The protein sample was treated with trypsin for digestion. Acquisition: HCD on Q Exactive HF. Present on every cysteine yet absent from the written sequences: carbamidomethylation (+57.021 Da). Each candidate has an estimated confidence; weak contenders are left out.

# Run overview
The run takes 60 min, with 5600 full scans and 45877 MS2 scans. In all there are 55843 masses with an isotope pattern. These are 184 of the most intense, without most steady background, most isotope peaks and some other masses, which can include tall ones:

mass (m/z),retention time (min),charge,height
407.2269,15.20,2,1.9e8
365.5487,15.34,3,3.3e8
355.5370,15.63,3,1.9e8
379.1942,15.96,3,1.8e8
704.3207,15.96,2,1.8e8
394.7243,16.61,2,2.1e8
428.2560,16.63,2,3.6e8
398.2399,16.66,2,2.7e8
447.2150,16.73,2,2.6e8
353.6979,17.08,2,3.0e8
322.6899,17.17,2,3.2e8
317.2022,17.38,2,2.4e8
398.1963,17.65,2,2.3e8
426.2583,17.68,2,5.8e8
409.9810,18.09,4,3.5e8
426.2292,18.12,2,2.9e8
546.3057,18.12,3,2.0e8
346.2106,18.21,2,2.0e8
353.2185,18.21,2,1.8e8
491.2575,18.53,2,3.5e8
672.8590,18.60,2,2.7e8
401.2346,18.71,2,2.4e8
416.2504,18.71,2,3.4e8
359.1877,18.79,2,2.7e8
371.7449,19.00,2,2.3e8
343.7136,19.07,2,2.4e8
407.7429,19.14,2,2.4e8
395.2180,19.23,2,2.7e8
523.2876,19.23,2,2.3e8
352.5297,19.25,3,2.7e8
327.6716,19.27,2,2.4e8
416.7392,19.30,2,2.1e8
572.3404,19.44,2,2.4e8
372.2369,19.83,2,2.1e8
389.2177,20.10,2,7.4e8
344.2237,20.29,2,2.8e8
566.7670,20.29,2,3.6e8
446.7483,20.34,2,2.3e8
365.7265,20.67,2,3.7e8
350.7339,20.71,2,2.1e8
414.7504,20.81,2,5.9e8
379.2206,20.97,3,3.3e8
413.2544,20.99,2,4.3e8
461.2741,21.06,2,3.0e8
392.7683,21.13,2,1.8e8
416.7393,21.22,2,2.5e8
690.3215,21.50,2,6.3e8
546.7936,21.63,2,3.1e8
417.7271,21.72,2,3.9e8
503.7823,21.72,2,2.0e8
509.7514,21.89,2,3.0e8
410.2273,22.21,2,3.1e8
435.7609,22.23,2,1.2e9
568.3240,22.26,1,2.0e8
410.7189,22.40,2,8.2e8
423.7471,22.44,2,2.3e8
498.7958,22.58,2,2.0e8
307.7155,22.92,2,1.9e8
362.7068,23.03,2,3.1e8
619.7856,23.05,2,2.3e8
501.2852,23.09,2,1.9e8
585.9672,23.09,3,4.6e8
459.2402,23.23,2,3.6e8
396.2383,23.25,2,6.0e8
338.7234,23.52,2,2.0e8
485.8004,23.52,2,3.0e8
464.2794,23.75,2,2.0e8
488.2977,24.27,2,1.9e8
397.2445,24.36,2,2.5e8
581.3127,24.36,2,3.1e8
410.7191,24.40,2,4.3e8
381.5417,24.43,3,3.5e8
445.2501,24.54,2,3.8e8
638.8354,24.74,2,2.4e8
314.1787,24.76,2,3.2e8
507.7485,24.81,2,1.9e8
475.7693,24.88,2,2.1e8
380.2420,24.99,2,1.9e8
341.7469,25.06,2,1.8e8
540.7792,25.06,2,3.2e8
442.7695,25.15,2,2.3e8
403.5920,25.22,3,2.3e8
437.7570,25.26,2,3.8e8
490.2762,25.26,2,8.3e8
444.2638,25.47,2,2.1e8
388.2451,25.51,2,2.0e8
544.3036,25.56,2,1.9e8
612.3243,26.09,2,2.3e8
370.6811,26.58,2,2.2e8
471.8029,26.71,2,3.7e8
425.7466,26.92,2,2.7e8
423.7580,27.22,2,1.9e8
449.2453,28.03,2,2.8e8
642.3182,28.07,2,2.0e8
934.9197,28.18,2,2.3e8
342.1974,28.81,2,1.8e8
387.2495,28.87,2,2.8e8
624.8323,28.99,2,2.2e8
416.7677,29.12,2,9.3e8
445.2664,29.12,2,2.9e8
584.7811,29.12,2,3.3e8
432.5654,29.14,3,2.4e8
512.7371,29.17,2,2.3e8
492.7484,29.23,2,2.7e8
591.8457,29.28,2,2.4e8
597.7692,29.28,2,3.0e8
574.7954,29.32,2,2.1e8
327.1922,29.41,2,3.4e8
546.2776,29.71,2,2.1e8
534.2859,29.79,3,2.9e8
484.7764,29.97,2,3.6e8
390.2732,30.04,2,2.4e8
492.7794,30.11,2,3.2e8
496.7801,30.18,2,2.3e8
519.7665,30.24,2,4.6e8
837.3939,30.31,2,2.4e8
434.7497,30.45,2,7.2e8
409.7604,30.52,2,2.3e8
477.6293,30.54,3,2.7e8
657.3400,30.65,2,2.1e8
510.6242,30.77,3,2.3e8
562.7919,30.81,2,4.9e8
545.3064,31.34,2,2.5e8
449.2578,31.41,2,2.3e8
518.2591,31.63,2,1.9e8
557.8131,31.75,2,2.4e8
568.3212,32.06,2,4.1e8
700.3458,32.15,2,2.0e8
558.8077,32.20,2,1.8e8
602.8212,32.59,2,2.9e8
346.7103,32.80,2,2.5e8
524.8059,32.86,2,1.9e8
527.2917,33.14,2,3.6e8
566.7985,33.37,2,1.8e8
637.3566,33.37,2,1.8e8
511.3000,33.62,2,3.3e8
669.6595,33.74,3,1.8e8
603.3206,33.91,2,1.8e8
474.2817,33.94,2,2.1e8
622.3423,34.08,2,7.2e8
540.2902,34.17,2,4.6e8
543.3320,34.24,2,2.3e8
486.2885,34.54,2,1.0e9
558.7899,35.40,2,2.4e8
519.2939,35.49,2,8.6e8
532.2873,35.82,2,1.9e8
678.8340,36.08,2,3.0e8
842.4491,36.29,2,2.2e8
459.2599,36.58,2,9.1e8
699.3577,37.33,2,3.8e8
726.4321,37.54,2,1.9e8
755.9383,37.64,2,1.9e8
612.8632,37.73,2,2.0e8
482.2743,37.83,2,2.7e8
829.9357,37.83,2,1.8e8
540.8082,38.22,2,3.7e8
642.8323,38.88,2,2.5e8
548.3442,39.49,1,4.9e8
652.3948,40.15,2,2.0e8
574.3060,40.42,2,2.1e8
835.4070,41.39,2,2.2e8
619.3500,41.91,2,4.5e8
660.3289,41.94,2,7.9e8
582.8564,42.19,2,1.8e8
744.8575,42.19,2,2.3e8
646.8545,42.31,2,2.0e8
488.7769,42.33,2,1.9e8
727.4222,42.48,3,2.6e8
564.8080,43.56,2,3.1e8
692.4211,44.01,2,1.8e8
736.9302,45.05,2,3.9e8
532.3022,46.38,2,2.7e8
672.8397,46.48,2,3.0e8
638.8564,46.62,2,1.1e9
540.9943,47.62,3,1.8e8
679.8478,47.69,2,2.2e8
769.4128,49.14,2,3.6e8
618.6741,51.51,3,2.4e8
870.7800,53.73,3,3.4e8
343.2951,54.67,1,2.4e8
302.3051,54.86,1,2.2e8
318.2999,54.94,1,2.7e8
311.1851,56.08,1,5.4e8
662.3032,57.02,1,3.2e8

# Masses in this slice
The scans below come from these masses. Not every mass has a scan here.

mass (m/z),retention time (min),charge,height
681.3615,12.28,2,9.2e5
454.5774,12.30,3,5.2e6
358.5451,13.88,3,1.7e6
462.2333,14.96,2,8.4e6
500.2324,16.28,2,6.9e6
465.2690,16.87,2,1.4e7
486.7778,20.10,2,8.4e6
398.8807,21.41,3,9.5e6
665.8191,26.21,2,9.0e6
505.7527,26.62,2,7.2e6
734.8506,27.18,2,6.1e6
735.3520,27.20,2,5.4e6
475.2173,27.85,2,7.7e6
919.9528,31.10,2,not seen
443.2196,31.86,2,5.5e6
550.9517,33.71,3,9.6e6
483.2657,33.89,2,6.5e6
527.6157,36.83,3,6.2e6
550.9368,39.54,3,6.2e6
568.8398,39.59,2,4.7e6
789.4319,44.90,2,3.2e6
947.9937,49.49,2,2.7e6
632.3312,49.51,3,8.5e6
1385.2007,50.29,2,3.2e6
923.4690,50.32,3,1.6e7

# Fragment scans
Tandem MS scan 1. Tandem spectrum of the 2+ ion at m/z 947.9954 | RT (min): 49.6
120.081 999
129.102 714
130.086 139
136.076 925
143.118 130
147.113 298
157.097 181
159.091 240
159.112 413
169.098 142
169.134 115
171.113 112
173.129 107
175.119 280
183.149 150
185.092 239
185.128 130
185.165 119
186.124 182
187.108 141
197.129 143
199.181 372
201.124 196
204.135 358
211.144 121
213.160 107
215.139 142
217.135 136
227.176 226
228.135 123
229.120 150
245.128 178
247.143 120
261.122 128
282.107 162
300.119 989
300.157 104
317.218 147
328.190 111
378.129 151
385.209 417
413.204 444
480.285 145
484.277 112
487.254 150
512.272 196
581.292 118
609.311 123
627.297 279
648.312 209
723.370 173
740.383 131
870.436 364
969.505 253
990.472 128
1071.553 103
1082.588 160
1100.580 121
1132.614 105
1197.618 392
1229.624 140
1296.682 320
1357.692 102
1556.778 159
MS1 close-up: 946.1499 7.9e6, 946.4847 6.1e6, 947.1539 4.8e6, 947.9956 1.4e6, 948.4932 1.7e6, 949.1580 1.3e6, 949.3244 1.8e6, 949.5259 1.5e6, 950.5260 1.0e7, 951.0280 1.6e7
Candidate: SVPSDIVDLVFNEYIGK (high)
Fragment annotation:
147.11	y1
204.14	y2
317.22	y3
480.29	y4
723.37	y6
870.44	y7
969.51	y8
1082.59	y9
1197.62	y10
1296.68	y11
187.11	b2
129.10	y1-H2O
130.09	y1-NH3
186.12	y2-H2O
169.10	b2-H2O
581.29	b6-H2O
159.11	a2
282.11	int. PSD-H2O
300.12	int. PSD
328.19	int. DIV
413.20	int. PSDI
512.27	int. PSDIV
627.30	int. PSDIVD
120.08	immonium F
136.08	immonium Y

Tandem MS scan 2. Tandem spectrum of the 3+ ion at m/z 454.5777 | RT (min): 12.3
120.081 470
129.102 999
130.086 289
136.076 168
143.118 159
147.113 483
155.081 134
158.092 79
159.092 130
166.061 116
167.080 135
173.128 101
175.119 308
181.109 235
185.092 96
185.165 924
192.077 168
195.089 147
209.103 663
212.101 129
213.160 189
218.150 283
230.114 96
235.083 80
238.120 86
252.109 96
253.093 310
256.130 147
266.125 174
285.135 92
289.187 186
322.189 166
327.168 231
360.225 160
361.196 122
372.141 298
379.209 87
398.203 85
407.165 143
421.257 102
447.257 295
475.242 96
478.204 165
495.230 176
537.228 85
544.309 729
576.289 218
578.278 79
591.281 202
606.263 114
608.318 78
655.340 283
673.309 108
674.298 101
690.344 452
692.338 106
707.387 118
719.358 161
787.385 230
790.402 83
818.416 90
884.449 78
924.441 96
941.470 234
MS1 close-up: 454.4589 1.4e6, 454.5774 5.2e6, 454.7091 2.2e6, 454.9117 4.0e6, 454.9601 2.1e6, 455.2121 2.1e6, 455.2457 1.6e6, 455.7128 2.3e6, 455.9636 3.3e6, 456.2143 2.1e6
Candidate: VIAHGPDQPSAAAK (high)
Fragment annotation:
147.11	y1
218.15	y2
289.19	y3
360.23	y4
447.26	y5
544.31	y6
884.45	y9
941.47	y10
213.16	b2
421.26	b4
818.42	b8
129.10	y1-H2O
130.09	y1-NH3
655.34	y7-NH3
924.44	y10-NH3
185.17	a2
212.10	int. SAA-H2O
230.11	int. SAA
238.12	int. PSA-H2O
256.13	int. PSA
266.13	int. AHG
322.19	int. IAH
327.17	int. PSAA
379.21	int. IAHG
398.20	int. PSAAA
407.17	int. HGPD

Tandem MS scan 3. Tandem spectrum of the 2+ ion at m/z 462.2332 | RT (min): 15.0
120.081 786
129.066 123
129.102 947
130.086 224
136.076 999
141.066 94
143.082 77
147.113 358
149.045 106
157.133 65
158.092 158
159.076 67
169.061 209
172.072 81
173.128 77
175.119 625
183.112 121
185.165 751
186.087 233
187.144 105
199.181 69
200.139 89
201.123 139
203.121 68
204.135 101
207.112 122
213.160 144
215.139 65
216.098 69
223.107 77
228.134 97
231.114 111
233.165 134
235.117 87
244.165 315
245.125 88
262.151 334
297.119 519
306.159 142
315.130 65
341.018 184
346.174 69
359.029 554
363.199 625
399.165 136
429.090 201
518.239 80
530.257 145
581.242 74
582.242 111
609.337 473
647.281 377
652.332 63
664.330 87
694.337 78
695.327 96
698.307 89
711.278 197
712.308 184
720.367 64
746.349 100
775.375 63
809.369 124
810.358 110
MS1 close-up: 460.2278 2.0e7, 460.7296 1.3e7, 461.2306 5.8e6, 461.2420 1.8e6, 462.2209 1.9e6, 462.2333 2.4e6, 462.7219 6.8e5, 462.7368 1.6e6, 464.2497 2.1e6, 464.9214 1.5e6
Candidate: EGQFVTSR (high)
Fragment annotation:
175.12	y1
262.15	y2
363.20	y3
609.34	y5
315.13	b3
158.09	y1-NH3
245.13	y2-NH3
346.17	y3-NH3
720.37	y6-NH3
169.06	b2-H2O
297.12	b3-H2O
159.08	a2
120.08	immonium F

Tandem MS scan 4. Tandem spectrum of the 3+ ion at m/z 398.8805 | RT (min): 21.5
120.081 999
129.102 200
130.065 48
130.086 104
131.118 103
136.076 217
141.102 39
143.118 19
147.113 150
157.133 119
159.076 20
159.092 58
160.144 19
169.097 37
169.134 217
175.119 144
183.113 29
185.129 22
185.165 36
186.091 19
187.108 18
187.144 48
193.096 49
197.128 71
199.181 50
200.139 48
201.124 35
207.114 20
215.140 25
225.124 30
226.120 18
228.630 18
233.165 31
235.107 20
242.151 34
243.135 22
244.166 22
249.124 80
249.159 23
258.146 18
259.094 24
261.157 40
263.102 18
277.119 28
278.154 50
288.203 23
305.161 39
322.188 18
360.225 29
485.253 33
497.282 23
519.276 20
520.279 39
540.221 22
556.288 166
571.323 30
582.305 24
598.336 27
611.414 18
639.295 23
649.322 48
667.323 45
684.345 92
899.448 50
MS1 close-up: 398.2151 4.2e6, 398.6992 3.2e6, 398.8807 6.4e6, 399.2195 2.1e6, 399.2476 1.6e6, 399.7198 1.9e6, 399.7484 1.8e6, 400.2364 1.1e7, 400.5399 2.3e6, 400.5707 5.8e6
Candidate: VPVDWTHVNK (high)
Fragment annotation:
147.11	y1
261.16	y2
360.23	y3
497.28	y4
598.34	y5
899.45	y7
197.13	b2
129.10	y1-H2O
130.09	y1-NH3
169.13	a2
159.09	immonium W

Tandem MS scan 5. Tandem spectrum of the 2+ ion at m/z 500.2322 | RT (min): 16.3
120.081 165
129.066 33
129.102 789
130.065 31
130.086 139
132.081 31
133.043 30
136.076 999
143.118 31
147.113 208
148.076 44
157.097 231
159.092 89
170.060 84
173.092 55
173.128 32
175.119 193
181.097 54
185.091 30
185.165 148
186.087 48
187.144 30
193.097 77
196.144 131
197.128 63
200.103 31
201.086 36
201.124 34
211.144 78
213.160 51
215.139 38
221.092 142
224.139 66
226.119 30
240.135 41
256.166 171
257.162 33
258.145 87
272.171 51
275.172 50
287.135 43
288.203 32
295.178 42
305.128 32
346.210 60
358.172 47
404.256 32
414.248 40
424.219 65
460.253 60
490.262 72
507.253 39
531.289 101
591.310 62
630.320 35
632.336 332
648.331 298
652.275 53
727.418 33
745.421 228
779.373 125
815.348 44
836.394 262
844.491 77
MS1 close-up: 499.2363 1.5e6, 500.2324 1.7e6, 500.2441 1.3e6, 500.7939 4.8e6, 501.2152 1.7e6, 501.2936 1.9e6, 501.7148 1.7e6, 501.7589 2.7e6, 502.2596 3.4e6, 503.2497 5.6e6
Candidate: YGMGTSVER (high)
Fragment annotation:
175.12	y1
490.26	y4
591.31	y5
648.33	y6
779.37	y7
836.39	y8
221.09	b2
287.14	y2-NH3
630.32	y6-H2O
193.10	a2
136.08	immonium Y

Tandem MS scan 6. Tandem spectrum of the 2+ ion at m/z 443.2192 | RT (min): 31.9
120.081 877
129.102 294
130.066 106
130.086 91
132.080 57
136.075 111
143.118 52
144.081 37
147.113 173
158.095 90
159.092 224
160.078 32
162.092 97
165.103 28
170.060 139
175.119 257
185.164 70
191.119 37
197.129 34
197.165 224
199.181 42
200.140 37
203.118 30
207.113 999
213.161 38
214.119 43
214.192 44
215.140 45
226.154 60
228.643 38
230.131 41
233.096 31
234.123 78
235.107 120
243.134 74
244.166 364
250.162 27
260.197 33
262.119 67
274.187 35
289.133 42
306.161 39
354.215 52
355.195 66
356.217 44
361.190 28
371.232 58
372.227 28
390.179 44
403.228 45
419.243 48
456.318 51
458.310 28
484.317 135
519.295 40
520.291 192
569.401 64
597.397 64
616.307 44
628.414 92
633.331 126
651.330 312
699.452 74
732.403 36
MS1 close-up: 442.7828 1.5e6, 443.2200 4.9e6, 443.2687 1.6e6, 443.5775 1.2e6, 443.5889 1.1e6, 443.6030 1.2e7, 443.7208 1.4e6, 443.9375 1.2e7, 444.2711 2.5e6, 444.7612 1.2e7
Candidate: SFMTLMR (fairly high)
Fragment annotation:
175.12	y1
306.16	y2
419.24	y3
520.29	y4
651.33	y5
235.11	b2
158.10	y1-NH3
289.13	y2-NH3
207.11	a2
197.13	int. TL-H2O
215.14	int. TL
233.10	int. MT
120.08	immonium F
Another precursor seems to contribute: KIEILVNFQPK (3+, m/z 443.60): y1 147.11, y2 244.17, b3 371.23, y3 372.23, b4 484.32, y4 519.30, b5 597.40, y5 633.33, y6 732.40

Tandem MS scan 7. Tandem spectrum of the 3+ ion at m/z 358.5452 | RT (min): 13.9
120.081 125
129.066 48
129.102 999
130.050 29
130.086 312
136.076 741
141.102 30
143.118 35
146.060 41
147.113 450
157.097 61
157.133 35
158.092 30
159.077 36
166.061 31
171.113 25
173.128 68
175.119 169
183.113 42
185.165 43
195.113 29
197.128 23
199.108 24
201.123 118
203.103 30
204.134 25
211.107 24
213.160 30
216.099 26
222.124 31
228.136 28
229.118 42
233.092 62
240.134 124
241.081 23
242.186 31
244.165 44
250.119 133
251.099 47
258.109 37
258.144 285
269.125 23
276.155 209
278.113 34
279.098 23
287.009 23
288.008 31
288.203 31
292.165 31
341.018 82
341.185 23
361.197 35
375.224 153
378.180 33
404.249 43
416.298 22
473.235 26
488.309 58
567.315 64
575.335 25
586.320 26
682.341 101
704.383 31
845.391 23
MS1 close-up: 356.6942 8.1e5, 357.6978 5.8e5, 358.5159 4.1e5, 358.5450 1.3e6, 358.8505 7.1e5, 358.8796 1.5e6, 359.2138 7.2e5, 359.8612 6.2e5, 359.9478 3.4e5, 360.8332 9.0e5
Candidate: LKQESLVEK (low) / LKQESIVEK (low)
I/L variants: identical fragment masses.
Fragment annotation for the first candidate:
147.11	y1
276.16	y2
375.22	y3
488.31	y4
575.34	y5
704.38	y6
242.19	b2
586.32	b5
129.10	y1-H2O
130.09	y1-NH3
258.14	y2-H2O
473.24	int. KQES

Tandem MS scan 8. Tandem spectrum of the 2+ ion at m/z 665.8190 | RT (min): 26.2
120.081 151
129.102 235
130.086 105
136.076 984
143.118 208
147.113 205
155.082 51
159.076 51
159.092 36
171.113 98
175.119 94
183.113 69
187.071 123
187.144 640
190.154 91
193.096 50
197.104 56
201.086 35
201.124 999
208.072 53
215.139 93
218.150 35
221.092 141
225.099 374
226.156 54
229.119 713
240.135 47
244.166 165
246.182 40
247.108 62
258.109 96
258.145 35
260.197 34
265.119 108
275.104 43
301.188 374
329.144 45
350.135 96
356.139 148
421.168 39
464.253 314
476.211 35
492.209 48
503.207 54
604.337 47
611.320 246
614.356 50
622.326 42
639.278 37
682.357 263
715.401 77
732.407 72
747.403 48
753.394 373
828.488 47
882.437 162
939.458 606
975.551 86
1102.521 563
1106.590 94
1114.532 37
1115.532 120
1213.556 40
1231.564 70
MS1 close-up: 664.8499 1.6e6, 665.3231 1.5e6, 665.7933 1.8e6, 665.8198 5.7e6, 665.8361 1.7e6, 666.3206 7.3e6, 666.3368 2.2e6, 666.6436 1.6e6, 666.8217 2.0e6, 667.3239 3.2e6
Candidate: VEYGEAAFYGPK (high)
Fragment annotation:
147.11	y1
244.17	y2
301.19	y3
464.25	y4
611.32	y5
682.36	y6
753.39	y7
882.44	y8
939.46	y9
1102.52	y10
1231.56	y11
229.12	b2
129.10	y1-H2O
130.09	y1-NH3
226.16	y2-H2O
1213.56	y11-H2O
201.12	a2
155.08	int. GP
159.08	int. GE-CO
187.07	int. GE
193.10	int. YG-CO
201.09	int. EA
221.09	int. YG
258.11	int. GEA
329.14	int. GEAA
350.14	int. EYG
120.08	immonium F
136.08	immonium Y
Another precursor seems to contribute: SHMFITGPDVVK (2+, m/z 665.84): b2 225.10, y2 246.18, b3 356.14, b4 503.21, y6 614.36, y7 715.40, y8 828.49, y9 975.55, y10 1106.59

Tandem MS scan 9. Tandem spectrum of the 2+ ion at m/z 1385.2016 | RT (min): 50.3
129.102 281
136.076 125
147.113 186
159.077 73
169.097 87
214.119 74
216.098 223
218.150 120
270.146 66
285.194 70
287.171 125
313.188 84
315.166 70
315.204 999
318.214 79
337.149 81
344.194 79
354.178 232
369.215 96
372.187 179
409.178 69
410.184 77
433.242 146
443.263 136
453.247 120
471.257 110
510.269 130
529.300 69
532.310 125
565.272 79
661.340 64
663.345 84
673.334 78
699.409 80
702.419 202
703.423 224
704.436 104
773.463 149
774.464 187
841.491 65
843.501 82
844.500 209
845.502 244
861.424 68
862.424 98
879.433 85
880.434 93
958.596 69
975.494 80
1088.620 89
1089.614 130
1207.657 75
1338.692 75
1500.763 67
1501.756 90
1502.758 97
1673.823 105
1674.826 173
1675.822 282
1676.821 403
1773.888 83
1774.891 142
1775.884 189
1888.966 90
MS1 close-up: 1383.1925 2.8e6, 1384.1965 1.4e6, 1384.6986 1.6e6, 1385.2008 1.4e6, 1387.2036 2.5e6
Candidate: SAGAGVGYNALIGKYEDM[Oxidation]IAAGIVDPAK with an M+2 precursor (medium) / SAGAGVGYN[Deamidated]ALIGKYEDM[Oxidation]IAAGIVDPAK with an M+1 precursor (very low)
Either deamidation, or the instrument picked a heavier isotope.
Fragment annotation for the first candidate:
147.11	y1
218.15	y2
315.20	y3
529.30	y5
699.41	y7
159.08	b2
216.10	b3
129.10	y1-H2O
1676.82	y16-NH3
214.12	int. GVG
313.19	int. IAAG
136.08	immonium Y

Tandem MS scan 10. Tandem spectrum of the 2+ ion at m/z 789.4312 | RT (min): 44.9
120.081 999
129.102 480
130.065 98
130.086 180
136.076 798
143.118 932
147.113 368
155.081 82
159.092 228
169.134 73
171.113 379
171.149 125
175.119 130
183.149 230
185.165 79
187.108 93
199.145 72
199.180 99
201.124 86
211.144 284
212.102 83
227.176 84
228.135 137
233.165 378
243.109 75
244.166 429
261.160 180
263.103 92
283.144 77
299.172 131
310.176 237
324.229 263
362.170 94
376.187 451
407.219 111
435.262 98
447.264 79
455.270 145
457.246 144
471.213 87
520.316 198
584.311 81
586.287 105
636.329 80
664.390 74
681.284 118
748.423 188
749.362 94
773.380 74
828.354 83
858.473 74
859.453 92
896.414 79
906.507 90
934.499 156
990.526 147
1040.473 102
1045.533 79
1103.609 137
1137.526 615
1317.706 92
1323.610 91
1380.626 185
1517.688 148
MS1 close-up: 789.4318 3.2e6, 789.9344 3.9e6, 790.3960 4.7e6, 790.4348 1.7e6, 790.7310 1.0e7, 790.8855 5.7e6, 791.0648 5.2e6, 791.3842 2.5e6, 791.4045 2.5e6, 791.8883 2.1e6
Candidate: IFDVLNQLDLYPK (high)
Fragment annotation:
147.11	y1
244.17	y2
520.32	y4
748.42	y6
990.53	y8
1103.61	y9
1317.71	y11
261.16	b2
376.19	b3
129.10	y1-H2O
130.09	y1-NH3
858.47	y7-H2O
859.45	y7-NH3
457.25	b4-H2O
233.17	a2
362.17	int. FDV
120.08	immonium F
136.08	immonium Y

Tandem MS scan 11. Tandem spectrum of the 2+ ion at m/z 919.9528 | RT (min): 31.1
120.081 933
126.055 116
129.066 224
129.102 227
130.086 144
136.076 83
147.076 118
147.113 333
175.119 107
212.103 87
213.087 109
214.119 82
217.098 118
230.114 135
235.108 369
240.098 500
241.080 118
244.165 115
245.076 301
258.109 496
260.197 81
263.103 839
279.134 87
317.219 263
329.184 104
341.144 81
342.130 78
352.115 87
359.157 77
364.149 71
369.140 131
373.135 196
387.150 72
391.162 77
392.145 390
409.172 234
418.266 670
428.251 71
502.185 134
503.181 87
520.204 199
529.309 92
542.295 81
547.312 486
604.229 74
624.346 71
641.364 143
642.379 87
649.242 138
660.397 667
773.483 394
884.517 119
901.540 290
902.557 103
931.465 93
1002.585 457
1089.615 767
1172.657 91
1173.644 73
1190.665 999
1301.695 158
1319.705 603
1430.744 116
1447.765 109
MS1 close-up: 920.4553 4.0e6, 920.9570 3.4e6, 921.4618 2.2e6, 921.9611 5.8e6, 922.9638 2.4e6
Candidate: FDEQETSTQILETGIK (high)
Fragment annotation:
147.11	y1
260.20	y2
317.22	y3
418.27	y4
547.31	y5
660.40	y6
773.48	y7
901.54	y8
1002.59	y9
1089.62	y10
1190.67	y11
1319.71	y12
1447.77	y13
263.10	b2
392.15	b3
520.20	b4
649.24	b5
129.10	y1-H2O
130.09	y1-NH3
642.38	y6-H2O
884.52	y8-NH3
1172.66	y11-H2O
1173.64	y11-NH3
1301.70	y12-H2O
1430.74	y13-NH3
503.18	b4-NH3
235.11	a2
364.15	a3
212.10	int. TQ-H2O
230.11	int. TQ
240.10	int. EQ-H2O
245.08	int. DE
258.11	int. EQ
341.14	int. QET-H2O
359.16	int. QET
369.14	int. EQE-H2O
373.14	int. DEQ
387.15	int. EQE
120.08	immonium F

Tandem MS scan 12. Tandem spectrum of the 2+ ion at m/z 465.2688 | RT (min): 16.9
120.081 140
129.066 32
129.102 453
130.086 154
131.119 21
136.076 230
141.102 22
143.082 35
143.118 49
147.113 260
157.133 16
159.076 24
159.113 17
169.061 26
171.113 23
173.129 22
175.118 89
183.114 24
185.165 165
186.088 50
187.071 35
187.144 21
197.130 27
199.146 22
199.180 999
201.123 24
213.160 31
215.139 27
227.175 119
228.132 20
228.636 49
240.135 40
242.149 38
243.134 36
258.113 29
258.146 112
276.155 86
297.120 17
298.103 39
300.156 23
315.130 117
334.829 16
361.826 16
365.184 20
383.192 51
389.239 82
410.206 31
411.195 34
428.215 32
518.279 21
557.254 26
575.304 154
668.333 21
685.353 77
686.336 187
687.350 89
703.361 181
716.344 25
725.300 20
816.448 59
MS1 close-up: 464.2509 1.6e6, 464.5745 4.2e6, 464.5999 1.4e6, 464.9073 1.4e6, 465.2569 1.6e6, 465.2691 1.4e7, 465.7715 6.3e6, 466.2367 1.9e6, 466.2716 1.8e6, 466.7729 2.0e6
Candidate: LIQGEIEK (high)
Fragment annotation:
147.11	y1
276.16	y2
389.24	y3
518.28	y4
575.30	y5
703.36	y6
816.45	y7
227.18	b2
129.10	y1-H2O
130.09	y1-NH3
258.15	y2-H2O
685.35	y6-H2O
686.34	y6-NH3
199.18	a2
159.08	int. GE-CO
169.06	int. GE-H2O
186.09	int. QG
187.07	int. GE
215.14	int. EI-CO
242.15	int. IQ
243.13	int. EI
297.12	int. QGE-H2O
300.16	int. GEI
315.13	int. QGE
428.22	int. IQGE

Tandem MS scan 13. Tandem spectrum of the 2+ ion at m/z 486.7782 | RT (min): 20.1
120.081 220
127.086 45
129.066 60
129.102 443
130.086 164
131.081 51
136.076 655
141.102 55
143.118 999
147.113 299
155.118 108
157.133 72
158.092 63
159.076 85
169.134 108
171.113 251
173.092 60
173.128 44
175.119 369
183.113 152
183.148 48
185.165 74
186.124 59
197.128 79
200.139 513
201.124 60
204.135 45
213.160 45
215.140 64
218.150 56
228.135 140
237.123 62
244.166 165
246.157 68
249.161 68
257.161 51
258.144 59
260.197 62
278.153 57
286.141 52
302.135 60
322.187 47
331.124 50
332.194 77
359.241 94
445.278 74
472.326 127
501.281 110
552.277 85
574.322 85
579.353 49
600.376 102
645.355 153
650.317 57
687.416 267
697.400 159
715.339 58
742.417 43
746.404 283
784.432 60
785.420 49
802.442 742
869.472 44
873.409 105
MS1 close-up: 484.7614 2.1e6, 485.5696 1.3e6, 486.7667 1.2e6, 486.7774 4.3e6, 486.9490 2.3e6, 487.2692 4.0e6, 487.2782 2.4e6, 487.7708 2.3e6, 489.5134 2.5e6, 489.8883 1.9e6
Candidate: AVDSQILAR (high)
Fragment annotation:
175.12	y1
246.16	y2
359.24	y3
472.33	y4
687.42	y6
802.44	y7
171.11	b2
286.14	b3
158.09	y1-NH3
784.43	y7-H2O
785.42	y7-NH3
143.12	a2
258.14	a3
302.14	int. VDS
331.12	int. DSQ

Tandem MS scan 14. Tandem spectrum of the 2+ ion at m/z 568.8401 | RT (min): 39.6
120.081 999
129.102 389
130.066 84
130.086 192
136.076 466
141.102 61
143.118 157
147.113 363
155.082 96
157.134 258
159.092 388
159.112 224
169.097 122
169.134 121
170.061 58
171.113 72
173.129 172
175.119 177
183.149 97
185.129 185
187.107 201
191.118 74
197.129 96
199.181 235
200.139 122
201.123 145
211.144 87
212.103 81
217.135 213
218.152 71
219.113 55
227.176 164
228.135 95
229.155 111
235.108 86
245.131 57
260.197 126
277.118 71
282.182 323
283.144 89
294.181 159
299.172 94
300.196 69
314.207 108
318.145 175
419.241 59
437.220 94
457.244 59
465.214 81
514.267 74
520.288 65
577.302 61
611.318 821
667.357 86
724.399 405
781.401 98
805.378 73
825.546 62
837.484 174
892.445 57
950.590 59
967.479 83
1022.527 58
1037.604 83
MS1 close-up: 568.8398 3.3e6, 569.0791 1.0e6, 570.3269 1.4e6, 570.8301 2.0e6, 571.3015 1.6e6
Candidate: VSLILPGYFK (high)
Fragment annotation:
147.11	y1
294.18	y2
457.24	y3
514.27	y4
611.32	y5
724.40	y6
837.48	y7
1037.60	y9
187.11	b2
300.20	b3
129.10	y1-H2O
130.09	y1-NH3
169.10	b2-H2O
282.18	b3-H2O
159.11	a2
155.08	int. PG
173.13	int. SL-CO
183.15	int. LP-CO
199.18	int. LI-CO
201.12	int. SL
211.14	int. LP
227.18	int. LI
314.21	int. SLI
318.15	int. PGY
465.21	int. PGYF
120.08	immonium F
136.08	immonium Y

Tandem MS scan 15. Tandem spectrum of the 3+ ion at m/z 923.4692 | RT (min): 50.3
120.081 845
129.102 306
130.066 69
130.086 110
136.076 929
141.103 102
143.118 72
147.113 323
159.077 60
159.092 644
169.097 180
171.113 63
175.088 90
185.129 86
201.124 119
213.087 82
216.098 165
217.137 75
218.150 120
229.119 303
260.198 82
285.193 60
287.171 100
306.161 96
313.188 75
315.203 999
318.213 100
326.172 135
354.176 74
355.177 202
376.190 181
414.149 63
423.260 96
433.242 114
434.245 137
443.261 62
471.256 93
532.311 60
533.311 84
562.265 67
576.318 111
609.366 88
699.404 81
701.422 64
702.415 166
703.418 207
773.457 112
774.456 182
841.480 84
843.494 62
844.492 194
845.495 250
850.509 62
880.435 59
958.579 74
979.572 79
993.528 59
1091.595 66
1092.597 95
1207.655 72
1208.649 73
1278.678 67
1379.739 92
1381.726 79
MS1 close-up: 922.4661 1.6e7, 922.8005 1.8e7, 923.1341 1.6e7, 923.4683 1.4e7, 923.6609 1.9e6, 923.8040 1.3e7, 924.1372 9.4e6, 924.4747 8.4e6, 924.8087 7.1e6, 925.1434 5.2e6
Candidate: SAGAGVGYNALIGKYEDM[Oxidation]IAAGIVDPAK with an M+1 precursor (medium) / SAGAGVGYN[Deamidated]ALIGKYEDM[Oxidation]IAAGIVDPAK (very low)
Either deamidation, or the instrument picked a heavier isotope.
Fragment annotation for the first candidate:
147.11	y1
218.15	y2
315.20	y3
699.40	y7
841.48	y9
159.08	b2
216.10	b3
129.10	y1-H2O
130.09	y1-NH3
201.12	y2-NH3
313.19	int. IAAG
136.08	immonium Y

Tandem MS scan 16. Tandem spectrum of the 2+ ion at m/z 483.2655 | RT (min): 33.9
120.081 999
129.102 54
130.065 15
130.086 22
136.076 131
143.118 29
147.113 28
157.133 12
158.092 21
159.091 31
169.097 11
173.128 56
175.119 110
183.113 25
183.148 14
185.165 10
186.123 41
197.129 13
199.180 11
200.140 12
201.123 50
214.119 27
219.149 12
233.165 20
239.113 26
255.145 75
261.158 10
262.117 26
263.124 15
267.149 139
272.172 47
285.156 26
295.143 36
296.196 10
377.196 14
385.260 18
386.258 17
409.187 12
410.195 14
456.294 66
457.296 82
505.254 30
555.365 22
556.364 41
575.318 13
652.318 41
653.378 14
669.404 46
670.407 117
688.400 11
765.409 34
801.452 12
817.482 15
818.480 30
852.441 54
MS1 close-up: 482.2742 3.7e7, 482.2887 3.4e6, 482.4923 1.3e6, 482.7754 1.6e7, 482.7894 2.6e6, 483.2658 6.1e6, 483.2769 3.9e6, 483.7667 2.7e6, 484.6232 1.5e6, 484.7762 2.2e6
Candidate: ISLFQAMR (high)
Fragment annotation:
175.12	y1
377.20	y3
505.25	y4
652.32	y5
765.41	y6
852.44	y7
201.12	b2
158.09	y1-NH3
183.11	b2-H2O
296.20	b3-H2O
173.13	a2
233.17	int. LF-CO
261.16	int. LF
120.08	immonium F

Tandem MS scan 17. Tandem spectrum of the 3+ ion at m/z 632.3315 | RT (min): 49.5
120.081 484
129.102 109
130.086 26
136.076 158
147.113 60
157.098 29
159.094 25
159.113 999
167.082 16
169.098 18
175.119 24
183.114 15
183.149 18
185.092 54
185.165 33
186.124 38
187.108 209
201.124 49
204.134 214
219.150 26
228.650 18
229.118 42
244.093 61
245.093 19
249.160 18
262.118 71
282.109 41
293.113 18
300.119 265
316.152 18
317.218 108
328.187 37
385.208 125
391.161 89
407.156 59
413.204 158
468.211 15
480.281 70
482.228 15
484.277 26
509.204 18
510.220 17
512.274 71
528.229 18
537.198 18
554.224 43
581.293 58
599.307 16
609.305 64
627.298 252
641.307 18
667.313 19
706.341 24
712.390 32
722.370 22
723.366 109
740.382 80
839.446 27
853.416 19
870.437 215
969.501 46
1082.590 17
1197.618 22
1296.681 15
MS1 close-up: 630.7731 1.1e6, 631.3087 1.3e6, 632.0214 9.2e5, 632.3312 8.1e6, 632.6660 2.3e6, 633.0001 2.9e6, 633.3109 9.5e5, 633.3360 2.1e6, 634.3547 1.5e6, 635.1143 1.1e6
The same neutral mass as scan 1, at another charge and at about the same time. Shared peaks include that scan's y3, y4, y6, y7, y8, y9, y10 and y11.
Candidate: SVPSDIVDLVFNEYIGK (high)
Fragment annotation:
147.11	y1
204.13	y2
317.22	y3
159.11	y3(2+)
480.28	y4
723.37	y6
870.44	y7
969.50	y8
1082.59	y9
1197.62	y10
1296.68	y11
187.11	b2
599.31	b6
129.10	y1-H2O
130.09	y1-NH3
186.12	y2-H2O
706.34	y6-NH3
853.42	y7-NH3
169.10	b2-H2O
468.21	b5-H2O
581.29	b6-H2O
157.10	int. PS-CO
167.08	int. PS-H2O
185.09	int. PS
201.12	int. DI-CO
229.12	int. DI
244.09	int. NE
262.12	int. FN
282.11	int. PSD-H2O
293.11	int. EY
300.12	int. PSD
316.15	int. SDI
328.19	int. DIV
391.16	int. FNE
407.16	int. NEY
413.20	int. PSDI
512.27	int. PSDIV
554.22	int. FNEY
627.30	int. PSDIVD
120.08	immonium F
136.08	immonium Y

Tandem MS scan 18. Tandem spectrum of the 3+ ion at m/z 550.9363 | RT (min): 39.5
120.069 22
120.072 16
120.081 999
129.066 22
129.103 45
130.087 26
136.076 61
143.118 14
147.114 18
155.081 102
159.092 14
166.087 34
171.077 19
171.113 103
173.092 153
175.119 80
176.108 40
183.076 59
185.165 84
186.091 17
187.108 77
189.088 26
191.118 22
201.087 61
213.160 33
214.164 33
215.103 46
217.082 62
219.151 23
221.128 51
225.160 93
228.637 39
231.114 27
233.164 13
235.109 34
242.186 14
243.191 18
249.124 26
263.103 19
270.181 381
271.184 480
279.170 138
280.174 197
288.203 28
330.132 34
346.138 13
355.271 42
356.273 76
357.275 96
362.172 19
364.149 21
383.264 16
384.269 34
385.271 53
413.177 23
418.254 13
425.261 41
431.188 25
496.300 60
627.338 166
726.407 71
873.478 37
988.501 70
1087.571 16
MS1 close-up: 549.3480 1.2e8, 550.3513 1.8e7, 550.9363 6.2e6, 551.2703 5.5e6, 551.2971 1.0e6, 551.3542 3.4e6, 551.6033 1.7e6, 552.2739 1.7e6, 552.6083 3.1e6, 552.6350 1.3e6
Candidate: EAFTDVDFVMAHIR (high)
Fragment annotation:
175.12	y1
288.20	y2
425.26	y3
496.30	y4
627.34	y5
726.41	y6
873.48	y7
988.50	y8
1087.57	y9
201.09	b2
183.08	b2-H2O
431.19	b4-H2O
173.09	a2
330.13	int. DVD
346.14	int. FTD-H2O
362.17	int. VDF
364.15	int. FTD
120.08	immonium F

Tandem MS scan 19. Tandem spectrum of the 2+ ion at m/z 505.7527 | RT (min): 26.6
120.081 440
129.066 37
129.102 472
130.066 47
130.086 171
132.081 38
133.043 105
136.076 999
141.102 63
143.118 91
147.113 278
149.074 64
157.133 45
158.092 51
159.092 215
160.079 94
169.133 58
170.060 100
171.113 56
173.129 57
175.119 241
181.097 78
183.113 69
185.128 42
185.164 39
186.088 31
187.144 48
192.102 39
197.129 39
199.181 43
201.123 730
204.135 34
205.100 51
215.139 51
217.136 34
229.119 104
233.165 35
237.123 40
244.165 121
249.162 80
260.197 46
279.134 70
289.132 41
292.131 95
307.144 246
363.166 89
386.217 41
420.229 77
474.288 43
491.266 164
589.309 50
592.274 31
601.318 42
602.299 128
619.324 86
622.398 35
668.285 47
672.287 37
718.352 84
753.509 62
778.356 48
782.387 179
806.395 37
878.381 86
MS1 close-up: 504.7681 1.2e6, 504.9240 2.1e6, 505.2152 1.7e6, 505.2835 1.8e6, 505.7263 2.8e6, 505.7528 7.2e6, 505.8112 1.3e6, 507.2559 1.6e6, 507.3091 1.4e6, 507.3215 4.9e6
Candidate: DLYQALCK (high)
Fragment annotation:
147.11	y1
307.14	y2
420.23	y3
491.27	y4
619.32	y5
782.39	y6
229.12	b2
129.10	y1-H2O
130.09	y1-NH3
289.13	y2-H2O
602.30	y5-NH3
201.12	a2
157.13	int. AL-CO
185.13	int. AL
292.13	int. YQ
363.17	int. YQA
133.04	immonium C(cam)
136.08	immonium Y

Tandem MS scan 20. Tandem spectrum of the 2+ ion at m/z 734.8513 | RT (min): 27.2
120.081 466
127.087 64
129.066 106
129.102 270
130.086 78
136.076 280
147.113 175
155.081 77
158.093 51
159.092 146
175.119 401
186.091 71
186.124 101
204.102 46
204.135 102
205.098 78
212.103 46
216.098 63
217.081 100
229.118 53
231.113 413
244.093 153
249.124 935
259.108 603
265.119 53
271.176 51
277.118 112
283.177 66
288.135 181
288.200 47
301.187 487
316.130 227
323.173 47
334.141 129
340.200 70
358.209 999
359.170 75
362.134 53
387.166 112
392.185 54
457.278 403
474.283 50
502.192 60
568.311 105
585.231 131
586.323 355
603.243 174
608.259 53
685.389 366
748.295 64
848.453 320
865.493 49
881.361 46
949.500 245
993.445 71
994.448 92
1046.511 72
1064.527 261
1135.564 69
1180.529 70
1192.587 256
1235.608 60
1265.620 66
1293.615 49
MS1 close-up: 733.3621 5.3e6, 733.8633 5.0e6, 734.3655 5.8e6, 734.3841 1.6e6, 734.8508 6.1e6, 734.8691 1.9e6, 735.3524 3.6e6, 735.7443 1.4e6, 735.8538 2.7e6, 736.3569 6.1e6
Candidate: EFGADTYVEVGPGK (high)
Fragment annotation:
147.11	y1
204.14	y2
301.19	y3
358.21	y4
457.28	y5
586.32	y6
685.39	y7
848.45	y8
949.50	y9
1064.53	y10
1135.56	y11
1192.59	y12
277.12	b2
334.14	b3
129.10	y1-H2O
130.09	y1-NH3
186.12	y2-H2O
283.18	y3-H2O
340.20	y4-H2O
568.31	y6-H2O
1046.51	y10-H2O
259.11	b2-H2O
316.13	b3-H2O
387.17	b4-H2O
502.19	b5-H2O
603.24	b6-H2O
249.12	a2
127.09	int. GP-CO
129.07	int. GA
155.08	int. GP
205.10	int. FG
212.10	int. GPG
217.08	int. DT
229.12	int. VE
244.09	int. GAD
265.12	int. TY
392.19	int. YVE
120.08	immonium F
136.08	immonium Y

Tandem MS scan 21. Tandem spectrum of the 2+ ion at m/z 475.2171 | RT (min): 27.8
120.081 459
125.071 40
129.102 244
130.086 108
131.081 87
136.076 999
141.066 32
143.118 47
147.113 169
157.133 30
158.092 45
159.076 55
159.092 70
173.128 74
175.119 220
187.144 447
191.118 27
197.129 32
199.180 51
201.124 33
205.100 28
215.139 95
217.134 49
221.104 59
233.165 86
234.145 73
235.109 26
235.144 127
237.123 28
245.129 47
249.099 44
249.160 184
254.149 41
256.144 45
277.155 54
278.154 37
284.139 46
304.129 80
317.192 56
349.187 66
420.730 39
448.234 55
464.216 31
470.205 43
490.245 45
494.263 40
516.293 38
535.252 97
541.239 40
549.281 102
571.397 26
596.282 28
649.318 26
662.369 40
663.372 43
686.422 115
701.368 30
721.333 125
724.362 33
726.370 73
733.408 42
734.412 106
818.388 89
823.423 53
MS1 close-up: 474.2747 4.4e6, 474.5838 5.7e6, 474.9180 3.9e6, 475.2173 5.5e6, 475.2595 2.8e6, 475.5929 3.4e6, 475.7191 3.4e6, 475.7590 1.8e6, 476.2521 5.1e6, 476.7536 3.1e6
Candidate: MPWADAMK (fairly high)
Fragment annotation:
147.11	y1
278.15	y2
349.19	y3
464.22	y4
535.25	y5
721.33	y6
818.39	y7
129.10	y1-H2O
130.09	y1-NH3
159.09	immonium W

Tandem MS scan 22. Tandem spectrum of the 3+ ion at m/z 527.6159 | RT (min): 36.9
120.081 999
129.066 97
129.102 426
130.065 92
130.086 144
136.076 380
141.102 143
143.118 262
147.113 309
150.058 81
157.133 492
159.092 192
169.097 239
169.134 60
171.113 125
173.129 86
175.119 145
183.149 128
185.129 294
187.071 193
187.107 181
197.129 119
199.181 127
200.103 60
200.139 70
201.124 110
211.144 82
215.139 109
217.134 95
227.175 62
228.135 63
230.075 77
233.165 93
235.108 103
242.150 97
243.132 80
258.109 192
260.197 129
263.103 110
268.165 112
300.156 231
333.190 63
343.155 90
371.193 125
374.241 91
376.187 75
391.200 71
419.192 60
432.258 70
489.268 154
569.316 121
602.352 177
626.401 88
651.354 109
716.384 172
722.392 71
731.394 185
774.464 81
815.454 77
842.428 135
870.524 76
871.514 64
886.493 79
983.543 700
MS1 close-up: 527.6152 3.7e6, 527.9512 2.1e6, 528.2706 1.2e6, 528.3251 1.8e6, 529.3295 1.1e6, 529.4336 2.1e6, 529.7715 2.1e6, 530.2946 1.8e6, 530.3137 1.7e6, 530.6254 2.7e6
Candidate: FKDFLAQELDNIK (high)
Fragment annotation:
147.11	y1
260.20	y2
374.24	y3
489.27	y4
602.35	y5
731.39	y6
391.20	b3
651.35	b5
722.39	b6
129.10	y1-H2O
130.09	y1-NH3
842.43	y7-NH3
371.19	int. QEL
376.19	int. DFL
120.08	immonium F

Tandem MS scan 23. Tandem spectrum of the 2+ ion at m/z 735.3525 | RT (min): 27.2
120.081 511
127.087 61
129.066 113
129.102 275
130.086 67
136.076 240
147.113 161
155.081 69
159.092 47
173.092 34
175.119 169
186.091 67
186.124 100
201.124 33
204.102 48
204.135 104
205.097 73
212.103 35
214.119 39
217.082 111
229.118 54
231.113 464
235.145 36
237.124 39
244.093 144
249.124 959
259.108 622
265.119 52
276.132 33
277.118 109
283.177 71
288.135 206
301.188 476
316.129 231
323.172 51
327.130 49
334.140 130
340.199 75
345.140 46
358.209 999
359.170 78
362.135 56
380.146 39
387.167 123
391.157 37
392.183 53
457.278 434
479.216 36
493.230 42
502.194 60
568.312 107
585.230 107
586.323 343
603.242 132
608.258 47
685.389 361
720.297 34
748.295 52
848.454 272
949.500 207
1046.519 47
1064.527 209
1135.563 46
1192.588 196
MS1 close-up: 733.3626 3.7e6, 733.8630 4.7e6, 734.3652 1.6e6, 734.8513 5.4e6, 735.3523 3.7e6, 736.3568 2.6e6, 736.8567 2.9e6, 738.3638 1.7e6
Candidate: EFGADTYVEVGPGK with an M+1 precursor (high)
Fragment annotation:
147.11	y1
204.14	y2
301.19	y3
358.21	y4
457.28	y5
586.32	y6
685.39	y7
848.45	y8
949.50	y9
1064.53	y10
1135.56	y11
1192.59	y12
277.12	b2
334.14	b3
129.10	y1-H2O
130.09	y1-NH3
186.12	y2-H2O
283.18	y3-H2O
340.20	y4-H2O
568.31	y6-H2O
1046.52	y10-H2O
259.11	b2-H2O
316.13	b3-H2O
387.17	b4-H2O
502.19	b5-H2O
603.24	b6-H2O
249.12	a2
127.09	int. GP-CO
129.07	int. GA
155.08	int. GP
201.12	int. VE-CO
205.10	int. FG
212.10	int. GPG
217.08	int. DT
229.12	int. VE
237.12	int. TY-CO
244.09	int. GAD
265.12	int. TY
345.14	int. GADT
362.14	int. DTY-H2O
380.15	int. DTY
392.18	int. YVE
479.22	int. DTYV
493.23	int. TYVE
120.08	immonium F
136.08	immonium Y

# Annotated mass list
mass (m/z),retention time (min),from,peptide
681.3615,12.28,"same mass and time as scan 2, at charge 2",VIAHGPDQPSAAAK
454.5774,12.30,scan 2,VIAHGPDQPSAAAK
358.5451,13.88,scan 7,LKQESLVEK (I or L uncertain)
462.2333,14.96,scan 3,EGQFVTSR
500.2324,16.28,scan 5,YGMGTSVER
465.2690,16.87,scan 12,LIQGEIEK
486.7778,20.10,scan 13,AVDSQILAR
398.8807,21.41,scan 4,VPVDWTHVNK
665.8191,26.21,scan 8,VEYGEAAFYGPK
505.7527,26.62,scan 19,DLYQALCK
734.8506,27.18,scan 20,EFGADTYVEVGPGK
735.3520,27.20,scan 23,EFGADTYVEVGPGK with an M+1 precursor
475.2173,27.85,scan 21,MPWADAMK
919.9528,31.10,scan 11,FDEQETSTQILETGIK
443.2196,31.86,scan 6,SFMTLMR
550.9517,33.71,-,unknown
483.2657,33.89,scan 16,ISLFQAMR
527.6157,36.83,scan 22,FKDFLAQELDNIK
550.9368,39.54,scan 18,EAFTDVDFVMAHIR
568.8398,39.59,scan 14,VSLILPGYFK
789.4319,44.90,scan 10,IFDVLNQLDLYPK
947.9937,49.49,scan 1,SVPSDIVDLVFNEYIGK
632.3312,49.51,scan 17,SVPSDIVDLVFNEYIGK
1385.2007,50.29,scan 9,SAGAGVGYNALIGKYEDM[Oxidation]IAAGIVDPAK with an M+2 precursor (uncertain)
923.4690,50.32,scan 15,SAGAGVGYNALIGKYEDM[Oxidation]IAAGIVDPAK with an M+1 precursor (uncertain)